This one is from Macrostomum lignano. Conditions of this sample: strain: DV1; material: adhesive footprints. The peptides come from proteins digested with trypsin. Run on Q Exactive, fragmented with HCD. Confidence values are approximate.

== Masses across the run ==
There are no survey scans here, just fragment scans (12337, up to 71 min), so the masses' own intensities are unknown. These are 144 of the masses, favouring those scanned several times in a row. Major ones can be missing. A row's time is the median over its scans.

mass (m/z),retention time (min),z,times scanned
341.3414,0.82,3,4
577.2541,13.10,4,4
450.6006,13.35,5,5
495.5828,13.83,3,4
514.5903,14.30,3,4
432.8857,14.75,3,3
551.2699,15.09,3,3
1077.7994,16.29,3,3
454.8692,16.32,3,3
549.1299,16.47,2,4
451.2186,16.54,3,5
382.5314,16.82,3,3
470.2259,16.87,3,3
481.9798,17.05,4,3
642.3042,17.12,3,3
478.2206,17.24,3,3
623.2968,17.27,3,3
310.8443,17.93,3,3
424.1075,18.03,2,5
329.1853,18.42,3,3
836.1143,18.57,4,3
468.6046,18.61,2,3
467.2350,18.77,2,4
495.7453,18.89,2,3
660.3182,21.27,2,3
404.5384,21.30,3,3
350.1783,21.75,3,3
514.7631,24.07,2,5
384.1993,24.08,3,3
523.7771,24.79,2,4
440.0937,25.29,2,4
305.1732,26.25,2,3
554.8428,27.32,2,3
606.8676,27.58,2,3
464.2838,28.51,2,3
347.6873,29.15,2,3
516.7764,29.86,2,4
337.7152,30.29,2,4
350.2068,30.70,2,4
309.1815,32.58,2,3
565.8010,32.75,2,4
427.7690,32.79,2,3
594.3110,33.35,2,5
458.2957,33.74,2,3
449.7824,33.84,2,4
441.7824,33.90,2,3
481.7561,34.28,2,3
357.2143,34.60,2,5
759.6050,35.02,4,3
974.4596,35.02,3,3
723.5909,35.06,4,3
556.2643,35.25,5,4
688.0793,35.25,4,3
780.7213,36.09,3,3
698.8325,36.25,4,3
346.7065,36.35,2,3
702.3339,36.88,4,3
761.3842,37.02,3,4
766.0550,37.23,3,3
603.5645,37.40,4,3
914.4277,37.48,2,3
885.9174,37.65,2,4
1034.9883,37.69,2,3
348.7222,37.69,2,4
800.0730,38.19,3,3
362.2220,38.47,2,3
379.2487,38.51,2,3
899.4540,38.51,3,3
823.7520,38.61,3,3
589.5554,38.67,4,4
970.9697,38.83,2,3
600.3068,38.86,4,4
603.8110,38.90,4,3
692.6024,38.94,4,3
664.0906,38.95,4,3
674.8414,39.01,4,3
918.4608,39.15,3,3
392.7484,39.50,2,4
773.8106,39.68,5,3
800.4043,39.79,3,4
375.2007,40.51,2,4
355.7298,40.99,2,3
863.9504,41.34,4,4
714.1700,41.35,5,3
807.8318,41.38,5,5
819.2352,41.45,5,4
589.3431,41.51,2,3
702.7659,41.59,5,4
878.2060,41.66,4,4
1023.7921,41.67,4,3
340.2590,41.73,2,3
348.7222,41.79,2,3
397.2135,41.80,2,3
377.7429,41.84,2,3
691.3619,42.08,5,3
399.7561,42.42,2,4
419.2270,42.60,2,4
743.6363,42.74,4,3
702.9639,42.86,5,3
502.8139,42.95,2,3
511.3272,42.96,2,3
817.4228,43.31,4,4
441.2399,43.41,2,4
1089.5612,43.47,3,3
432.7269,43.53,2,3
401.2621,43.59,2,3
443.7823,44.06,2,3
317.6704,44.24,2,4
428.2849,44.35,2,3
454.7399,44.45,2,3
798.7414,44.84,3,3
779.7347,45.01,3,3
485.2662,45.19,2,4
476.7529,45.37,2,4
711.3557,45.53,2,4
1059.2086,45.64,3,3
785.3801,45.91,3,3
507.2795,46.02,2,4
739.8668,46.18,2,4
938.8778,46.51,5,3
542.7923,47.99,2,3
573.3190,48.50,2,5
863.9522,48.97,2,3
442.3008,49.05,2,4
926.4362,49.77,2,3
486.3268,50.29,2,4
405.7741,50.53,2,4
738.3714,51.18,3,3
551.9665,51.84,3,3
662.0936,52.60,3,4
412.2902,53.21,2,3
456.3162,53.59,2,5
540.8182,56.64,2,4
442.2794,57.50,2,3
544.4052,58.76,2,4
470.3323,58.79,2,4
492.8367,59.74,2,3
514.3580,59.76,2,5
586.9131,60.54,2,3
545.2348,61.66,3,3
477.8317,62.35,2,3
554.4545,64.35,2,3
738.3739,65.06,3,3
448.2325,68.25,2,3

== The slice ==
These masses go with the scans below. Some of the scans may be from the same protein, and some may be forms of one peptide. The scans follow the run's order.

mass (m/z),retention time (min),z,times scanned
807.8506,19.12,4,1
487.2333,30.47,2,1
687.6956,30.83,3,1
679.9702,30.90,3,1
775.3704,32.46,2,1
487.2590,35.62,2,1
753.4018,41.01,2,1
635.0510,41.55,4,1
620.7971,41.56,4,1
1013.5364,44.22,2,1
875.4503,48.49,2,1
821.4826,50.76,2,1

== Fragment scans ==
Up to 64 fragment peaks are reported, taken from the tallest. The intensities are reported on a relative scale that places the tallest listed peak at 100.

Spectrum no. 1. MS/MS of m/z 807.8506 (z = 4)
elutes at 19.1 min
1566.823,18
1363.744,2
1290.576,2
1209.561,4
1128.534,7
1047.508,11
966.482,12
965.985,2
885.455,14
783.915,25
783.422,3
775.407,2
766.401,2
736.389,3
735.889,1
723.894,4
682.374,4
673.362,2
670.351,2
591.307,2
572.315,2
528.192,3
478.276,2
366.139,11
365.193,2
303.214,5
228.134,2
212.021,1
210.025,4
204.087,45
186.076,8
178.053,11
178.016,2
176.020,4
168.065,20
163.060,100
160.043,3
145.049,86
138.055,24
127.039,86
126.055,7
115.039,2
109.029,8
Likeliest peptide: unassigned

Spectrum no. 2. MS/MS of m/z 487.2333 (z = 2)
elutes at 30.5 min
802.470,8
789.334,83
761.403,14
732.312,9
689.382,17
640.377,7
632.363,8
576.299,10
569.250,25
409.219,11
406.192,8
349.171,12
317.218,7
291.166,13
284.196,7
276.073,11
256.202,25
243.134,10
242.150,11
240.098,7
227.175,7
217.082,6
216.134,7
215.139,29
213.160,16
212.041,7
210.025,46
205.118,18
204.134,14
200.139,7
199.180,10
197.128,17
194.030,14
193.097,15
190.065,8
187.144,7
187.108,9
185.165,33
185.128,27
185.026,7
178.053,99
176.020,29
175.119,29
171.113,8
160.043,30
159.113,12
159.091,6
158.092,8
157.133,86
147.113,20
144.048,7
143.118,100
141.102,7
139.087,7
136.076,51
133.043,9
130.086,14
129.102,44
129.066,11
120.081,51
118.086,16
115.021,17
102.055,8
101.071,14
Likeliest peptide: ALGYC[Carbamidomethyl]FSR [confident, 99%]
Protein: a variant or close relative of Poly [ADP-ribose] polymerase (A0A1I8JBI9)
Marked peaks:
157.133: a2
789.334: y6
136.076: imm(Y)
120.081: imm(F)
175.119: y1
185.128: b2
569.250: y4
242.150: b3
409.219: y3
732.312: y5
133.043: imm(C(cam))
158.092: y1-NH3

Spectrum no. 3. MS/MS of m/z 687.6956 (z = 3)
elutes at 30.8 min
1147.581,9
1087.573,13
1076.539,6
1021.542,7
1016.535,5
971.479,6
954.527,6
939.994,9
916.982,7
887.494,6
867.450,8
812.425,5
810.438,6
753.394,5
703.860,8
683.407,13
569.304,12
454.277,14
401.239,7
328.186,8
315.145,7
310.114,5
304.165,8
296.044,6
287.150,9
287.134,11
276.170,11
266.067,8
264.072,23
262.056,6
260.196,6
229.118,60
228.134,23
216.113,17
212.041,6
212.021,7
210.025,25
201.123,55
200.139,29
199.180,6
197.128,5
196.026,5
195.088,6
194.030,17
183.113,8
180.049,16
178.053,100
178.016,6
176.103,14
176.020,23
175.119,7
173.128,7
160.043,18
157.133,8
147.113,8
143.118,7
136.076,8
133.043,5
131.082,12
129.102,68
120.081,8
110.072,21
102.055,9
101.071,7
Likeliest peptide: VEVDLVNRDPNQLN[Deamidated]GHLK [confident, 98%]
Protein: Poly [ADP-ribose] polymerase (A0A1I8JBI9)
Marked peaks:
129.102: y1-H2O
229.118: b2
201.123: a2
110.072: imm(H)
454.277: y4
569.304: y5
102.055: imm(E)
703.860: y12 2+
867.450: y15 2+
328.186: b3
147.113: y1
916.982: y16 2+
101.071: imm(Q)
1021.542: y9
260.196: y2
310.114: N[Deamidated]GH internal
753.394: y13 2+

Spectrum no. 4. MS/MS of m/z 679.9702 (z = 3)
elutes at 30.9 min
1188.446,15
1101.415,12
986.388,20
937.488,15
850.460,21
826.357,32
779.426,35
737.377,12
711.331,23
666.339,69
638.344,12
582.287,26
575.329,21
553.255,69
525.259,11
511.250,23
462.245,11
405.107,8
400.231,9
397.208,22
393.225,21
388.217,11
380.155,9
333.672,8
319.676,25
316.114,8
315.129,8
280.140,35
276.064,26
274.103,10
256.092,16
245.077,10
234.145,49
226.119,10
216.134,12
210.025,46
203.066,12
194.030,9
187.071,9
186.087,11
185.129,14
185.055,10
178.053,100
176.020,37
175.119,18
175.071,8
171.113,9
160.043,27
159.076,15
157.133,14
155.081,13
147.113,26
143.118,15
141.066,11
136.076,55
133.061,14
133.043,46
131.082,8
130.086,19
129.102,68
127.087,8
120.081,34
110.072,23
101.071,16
Likeliest peptide: AAHLC[Carbamidomethyl]ILASDC[Carbamidomethyl]DEANYSK [confident, 99%]
Protein: Uncharacterized protein (BOX15_Mlig011213g1, A0A267F9R6)
Marked peaks:
666.339: b6
553.255: b5
129.102: y1-H2O
136.076: imm(Y)
234.145: y2
133.043: imm(C(cam))
280.140: b3
779.426: b7
826.357: y7
276.064: DC[Carbamidomethyl] internal
147.113: y1
582.287: y5
110.072: imm(H)
511.250: y4
711.331: y6
397.208: y3
850.460: b8
393.225: b4
986.388: y8
130.086: y1-NH3
256.092: ASD-H2O internal
159.076: AS internal
937.488: b9
1188.446: y10
185.129: LA internal
157.133: LA-CO internal
203.066: SD internal
1101.415: y9
638.344: a6
216.134: y2-H2O
525.259: a5
186.087: AN internal
141.066: AS-H2O internal
274.103: ASD internal
185.055: SD-H2O internal
245.077: DE internal
131.082: AS-CO internal
175.071: SD-CO internal
333.672: b6 2+
316.114: DEA internal
405.107: C[Carbamidomethyl]DE internal
315.129: EAN internal

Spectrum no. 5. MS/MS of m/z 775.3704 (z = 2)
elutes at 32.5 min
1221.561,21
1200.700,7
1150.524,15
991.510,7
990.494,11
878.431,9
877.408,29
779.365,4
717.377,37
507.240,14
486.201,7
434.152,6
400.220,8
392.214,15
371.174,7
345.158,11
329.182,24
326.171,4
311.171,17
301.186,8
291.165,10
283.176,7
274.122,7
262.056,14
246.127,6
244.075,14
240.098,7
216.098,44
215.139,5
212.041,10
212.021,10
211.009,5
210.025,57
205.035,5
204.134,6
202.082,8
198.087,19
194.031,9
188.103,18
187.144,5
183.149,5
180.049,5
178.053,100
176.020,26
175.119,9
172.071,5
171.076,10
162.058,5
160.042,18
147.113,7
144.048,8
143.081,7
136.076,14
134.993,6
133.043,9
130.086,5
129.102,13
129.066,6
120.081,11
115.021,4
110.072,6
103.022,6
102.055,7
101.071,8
Likeliest peptide: NTLAC[Carbamidomethyl]IC[Carbamidomethyl]PIDTSGK [confident, 99%]
Protein: Uncharacterized protein (BOX15_Mlig009172g1, A0A267EX72)
Marked peaks:
216.098: b2
717.377: y7
877.408: y8
329.182: b3
1221.561: y11
198.087: b2-H2O
188.103: a2
311.171: b3-H2O
392.214: y4
1150.524: y10
507.240: y5
129.102: y1-H2O
345.158: LAC[Carbamidomethyl] internal
990.494: y9
291.165: y3
133.043: imm(C(cam))
301.186: a3
400.220: b4
371.174: IC[Carbamidomethyl]P internal
147.113: y1
486.201: C[Carbamidomethyl]PID internal
204.134: y2
434.152: C[Carbamidomethyl]IC[Carbamidomethyl] internal
130.086: y1-NH3
326.171: PID internal

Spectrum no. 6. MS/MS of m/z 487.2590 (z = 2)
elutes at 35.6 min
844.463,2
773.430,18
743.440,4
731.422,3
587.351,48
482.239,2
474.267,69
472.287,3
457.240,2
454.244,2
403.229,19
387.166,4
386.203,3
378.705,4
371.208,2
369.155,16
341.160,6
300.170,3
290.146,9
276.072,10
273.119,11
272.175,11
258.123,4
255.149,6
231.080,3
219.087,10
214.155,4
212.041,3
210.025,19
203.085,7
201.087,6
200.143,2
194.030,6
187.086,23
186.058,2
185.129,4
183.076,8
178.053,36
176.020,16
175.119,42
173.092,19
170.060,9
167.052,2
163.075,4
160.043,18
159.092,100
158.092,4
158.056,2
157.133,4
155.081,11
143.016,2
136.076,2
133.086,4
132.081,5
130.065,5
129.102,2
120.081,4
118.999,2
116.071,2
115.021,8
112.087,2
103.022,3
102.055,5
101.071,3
Likeliest peptide: EAWLAIDR [confident, 99%]
Protein: EF-hand domain-containing protein (A0A1I8GCD0)
Marked peaks:
159.092: imm(W)
474.267: y4
587.351: y5
175.119: y1
173.092: a2
403.229: y3
773.430: y6
369.155: b3-H2O
273.119: y2-NH3
272.175: WL-CO internal
290.146: y2
183.076: b2-H2O
201.087: b2
102.055: a1
378.705: y6-NH3 2+
387.166: b3
157.133: LA-CO internal
158.092: y1-NH3
185.129: LA internal
258.123: AW internal
300.170: WL internal
386.203: y3-NH3
457.240: y4-NH3
371.208: AWL internal
482.239: b4-H2O
112.087: imm(R-NH3)
844.463: y7

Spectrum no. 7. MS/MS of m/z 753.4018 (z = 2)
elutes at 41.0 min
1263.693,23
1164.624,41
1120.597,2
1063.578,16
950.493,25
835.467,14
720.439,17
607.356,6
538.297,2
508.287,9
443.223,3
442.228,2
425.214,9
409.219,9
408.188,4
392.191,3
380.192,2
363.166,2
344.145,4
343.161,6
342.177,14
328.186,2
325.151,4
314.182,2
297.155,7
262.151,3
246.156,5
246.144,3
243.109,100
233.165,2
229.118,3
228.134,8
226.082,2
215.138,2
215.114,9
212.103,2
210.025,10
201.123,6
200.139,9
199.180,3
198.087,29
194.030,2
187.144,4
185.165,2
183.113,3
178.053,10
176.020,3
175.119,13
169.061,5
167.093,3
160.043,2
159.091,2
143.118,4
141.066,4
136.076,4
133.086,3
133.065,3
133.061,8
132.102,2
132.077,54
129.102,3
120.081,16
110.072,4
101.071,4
Likeliest peptide: [Carbamidomethyl]-GQVTIDDLVVYAR [likely, 70%]
Protein: EF-hand domain-containing protein (A0A1I8GCD0), if the peptide is right
Marked peaks:
243.109: b2
1164.624: y10
950.493: y8
1263.693: y11
720.439: y6
1063.578: y9
342.177: b3
835.467: y7
175.119: y1
409.219: y3
425.214: b4-H2O
200.139: QV-CO internal
508.287: y4
215.114: a2
228.134: QV internal
607.356: y5
201.123: VT internal
246.156: y2
187.144: TI-CO internal
136.076: imm(Y)
325.151: b3-NH3
344.145: IDD internal
101.071: imm(Q)
443.223: b4
183.113: VT-H2O internal
392.191: y3-NH3
229.118: ID internal
226.082: b2-NH3
215.138: TI internal
328.186: DLV internal
538.297: b5-H2O
314.182: a3

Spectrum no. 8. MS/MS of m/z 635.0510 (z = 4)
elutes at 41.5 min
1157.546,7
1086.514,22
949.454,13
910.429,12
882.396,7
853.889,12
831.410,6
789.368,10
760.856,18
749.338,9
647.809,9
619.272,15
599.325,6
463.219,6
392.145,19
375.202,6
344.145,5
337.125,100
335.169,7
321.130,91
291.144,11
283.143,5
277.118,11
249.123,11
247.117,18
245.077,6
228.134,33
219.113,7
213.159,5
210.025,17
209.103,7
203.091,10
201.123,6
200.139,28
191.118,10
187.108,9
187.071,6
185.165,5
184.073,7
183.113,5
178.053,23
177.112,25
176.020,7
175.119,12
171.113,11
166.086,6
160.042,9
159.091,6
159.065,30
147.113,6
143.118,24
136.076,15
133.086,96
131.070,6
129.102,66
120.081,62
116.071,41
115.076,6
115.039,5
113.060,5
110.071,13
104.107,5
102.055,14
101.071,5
Likeliest peptide: [Carbamidomethyl]-VAFEDVLGEPEHAHSIDC[Carbamidomethyl]LWR [likely, 65%]
Protein: Poly [ADP-ribose] polymerase (A0A1I8JBI9), if the peptide is right
Marked peaks:
129.102: a1
120.081: imm(F)
228.134: b2
200.139: a2
1086.514: y8
392.145: FED internal
760.856: y12 2+
619.272: b5
102.055: imm(E)
949.454: y7
110.071: imm(H)
175.119: y1
853.889: y14 2+
910.429: y15 2+
749.338: y5
647.809: y10 2+
1157.546: y9
375.202: b3
159.091: imm(W)
344.145: EDV internal

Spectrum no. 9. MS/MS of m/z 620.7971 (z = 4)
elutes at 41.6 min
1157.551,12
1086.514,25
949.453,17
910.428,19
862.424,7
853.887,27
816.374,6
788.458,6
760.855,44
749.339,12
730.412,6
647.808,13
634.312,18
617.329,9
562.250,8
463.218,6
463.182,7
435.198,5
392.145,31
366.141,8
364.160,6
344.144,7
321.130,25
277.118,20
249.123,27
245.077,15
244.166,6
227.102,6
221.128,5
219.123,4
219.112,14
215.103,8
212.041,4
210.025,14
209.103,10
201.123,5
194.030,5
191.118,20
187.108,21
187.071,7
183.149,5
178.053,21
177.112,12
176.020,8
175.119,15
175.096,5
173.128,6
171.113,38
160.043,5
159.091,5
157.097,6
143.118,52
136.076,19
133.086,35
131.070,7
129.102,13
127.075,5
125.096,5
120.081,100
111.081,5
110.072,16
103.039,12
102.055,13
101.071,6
Likeliest peptide: VAFEDVLGEPEHAHSIDC[Carbamidomethyl]LWR [confident, 99%]
Protein: Poly [ADP-ribose] polymerase (A0A1I8JBI9)
Marked peaks:
120.081: imm(F)
143.118: a2
760.855: y12 2+
171.113: b2
392.145: FED internal
853.887: y14 2+
249.123: FE-CO internal
1086.514: y8
187.108: DV-CO internal
277.118: FE internal
191.118: AF-CO internal
910.428: y15 2+
634.312: y4
949.453: y7
110.072: imm(H)
175.119: y1
245.077: ED internal
219.112: AF internal
647.808: y10 2+
102.055: imm(E)
1157.551: y9
749.339: y5
209.103: HA internal
215.103: DV internal
562.250: b5
862.424: y6
344.144: EDV internal
463.182: AFED internal
187.071: GE internal
364.160: PEH internal
173.128: SI-CO internal
816.374: y13-H2O 2+
227.102: EP internal
201.123: SI internal
159.091: imm(W)
435.198: PEHA internal

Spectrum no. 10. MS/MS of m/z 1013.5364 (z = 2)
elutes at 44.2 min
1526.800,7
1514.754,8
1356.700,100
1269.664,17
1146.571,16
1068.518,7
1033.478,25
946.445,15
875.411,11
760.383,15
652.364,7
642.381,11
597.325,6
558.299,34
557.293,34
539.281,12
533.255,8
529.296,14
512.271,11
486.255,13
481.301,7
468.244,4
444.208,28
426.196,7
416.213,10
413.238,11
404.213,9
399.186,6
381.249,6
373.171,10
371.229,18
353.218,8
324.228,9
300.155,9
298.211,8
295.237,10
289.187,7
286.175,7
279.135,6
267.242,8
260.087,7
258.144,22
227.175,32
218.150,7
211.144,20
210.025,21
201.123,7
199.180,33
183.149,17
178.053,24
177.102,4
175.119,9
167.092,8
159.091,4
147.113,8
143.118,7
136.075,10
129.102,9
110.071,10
Likeliest peptide: LLADSGLPILSADNLEDAAK [confident, 99%]
Protein: Succinate-CoA ligase subunit beta (BOX15_Mlig015029g4, A0A267G019)
Marked peaks:
1356.700: y13
557.293: b6
199.180: a2
227.175: b2
1033.478: y10
258.144: SGL internal
211.144: LP internal
183.149: LP-CO internal
1146.571: y11
760.383: y7
946.445: y9
529.296: a6
539.281: b6-H2O
875.411: y8
413.238: b4
373.171: DSGL internal
300.155: LAD internal
324.228: LPI internal
129.102: y1-H2O
404.213: y4
298.211: b3
147.113: y1
533.255: y5
201.123: y2-NH3
289.187: y3
1526.800: y15
652.364: b7-H2O
260.087: DSG internal
218.150: y2
381.249: GLPI internal
597.325: PILSAD internal

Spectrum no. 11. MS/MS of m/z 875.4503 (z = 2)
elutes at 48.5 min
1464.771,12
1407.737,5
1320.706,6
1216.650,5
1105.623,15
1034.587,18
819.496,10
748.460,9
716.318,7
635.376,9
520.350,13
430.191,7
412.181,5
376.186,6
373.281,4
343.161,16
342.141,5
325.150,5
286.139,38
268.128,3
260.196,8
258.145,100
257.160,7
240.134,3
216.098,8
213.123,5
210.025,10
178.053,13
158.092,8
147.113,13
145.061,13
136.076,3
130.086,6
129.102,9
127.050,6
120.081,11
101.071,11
Likeliest peptide: [Carbamidomethyl]-DLGSSQASQALDFLLK [likely, 65%] / D[Carbamidomethyl]LGSSQASQALDFLLK [unlikely, 5%]
Positional isomers that this scan does not fully resolve.
Protein: Uncharacterized protein (BOX15_Mlig011213g1, A0A267F9R6), if the peptide is right
Marked peaks, taking the likeliest candidate:
258.145: a2
286.139: b2
1034.587: y9
343.161: b3
1105.623: y10
145.061: a1
520.350: y4
147.113: y1
1464.771: y14
101.071: imm(Q)
120.081: imm(F)
819.496: y7
129.102: y1-H2O
635.376: y5
748.460: y6
216.098: SQ internal
260.196: y2
716.318: b7
430.191: b4
1320.706: y12
130.086: y1-NH3
376.186: LDF internal
412.181: b4-H2O
325.150: b3-H2O
1216.650: y11-NH3
1407.737: y13
373.281: y3
268.128: b2-H2O

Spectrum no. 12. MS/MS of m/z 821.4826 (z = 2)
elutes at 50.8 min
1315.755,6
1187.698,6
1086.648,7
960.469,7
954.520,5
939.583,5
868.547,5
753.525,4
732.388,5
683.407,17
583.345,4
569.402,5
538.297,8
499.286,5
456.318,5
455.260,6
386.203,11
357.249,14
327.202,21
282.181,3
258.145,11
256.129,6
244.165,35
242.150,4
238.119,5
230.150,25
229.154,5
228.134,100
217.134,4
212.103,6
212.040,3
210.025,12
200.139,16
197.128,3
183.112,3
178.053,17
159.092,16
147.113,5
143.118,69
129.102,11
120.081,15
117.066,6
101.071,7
Likeliest peptide: [Carbamidomethyl]-LGVQTFADALLVLPK [likely, 70%]
Protein: Methionine aminopeptidase 2 (A0A1I8FXI6), if the peptide is right
Marked peaks:
228.134: b2
143.118: a1
244.165: y2
327.202: b3
200.139: a2
120.081: imm(F)
357.249: y3
129.102: y1-H2O
386.203: GVQT internal
538.297: b5-H2O
101.071: imm(Q)
1086.648: y10
960.469: b9
1315.755: y12
455.260: b4
1187.698: y11
456.318: y4
147.113: y1
939.583: y9
868.547: y8
569.402: y5
753.525: y7

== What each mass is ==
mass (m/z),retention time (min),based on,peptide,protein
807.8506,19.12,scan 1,unknown,-
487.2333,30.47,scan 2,ALGYC[Carbamidomethyl]FSR,a variant or close relative of Poly [ADP-ribose] polymerase (A0A1I8JBI9)
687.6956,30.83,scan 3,VEVDLVNRDPNQLN[Deamidated]GHLK,Poly [ADP-ribose] polymerase (A0A1I8JBI9)
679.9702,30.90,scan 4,AAHLC[Carbamidomethyl]ILASDC[Carbamidomethyl]DEANYSK,Uncharacterized protein (A0A267F9R6)
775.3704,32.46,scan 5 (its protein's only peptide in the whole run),NTLAC[Carbamidomethyl]IC[Carbamidomethyl]PIDTSGK,Uncharacterized protein (A0A267EX72) (rests on one peptide)
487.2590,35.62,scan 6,EAWLAIDR,EF-hand domain-containing protein (A0A1I8GCD0)
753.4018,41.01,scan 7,[Carbamidomethyl]-GQVTIDDLVVYAR (uncertain),"EF-hand domain-containing protein (A0A1I8GCD0), if the peptide is right"
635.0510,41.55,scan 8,[Carbamidomethyl]-VAFEDVLGEPEHAHSIDC[Carbamidomethyl]LWR (uncertain),"Poly [ADP-ribose] polymerase (A0A1I8JBI9), if the peptide is right"
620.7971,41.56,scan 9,VAFEDVLGEPEHAHSIDC[Carbamidomethyl]LWR,Poly [ADP-ribose] polymerase (A0A1I8JBI9)
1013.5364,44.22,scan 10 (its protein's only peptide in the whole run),LLADSGLPILSADNLEDAAK,Succinate-CoA ligase subunit beta (A0A267G019) (rests on one peptide)
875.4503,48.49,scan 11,[Carbamidomethyl]-DLGSSQASQALDFLLK (uncertain),"Uncharacterized protein (A0A267F9R6), if the peptide is right"
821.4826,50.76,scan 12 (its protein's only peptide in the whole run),[Carbamidomethyl]-LGVQTFADALLVLPK (uncertain),"Methionine aminopeptidase 2 (A0A1I8FXI6), if the peptide is right (rests on one peptide)"

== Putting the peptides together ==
- Scans 2, 3 and 9: 3 peptides of Poly [ADP-ribose] polymerase (A0A1I8JBI9) or of its close relatives. Scan 8 may belong here too.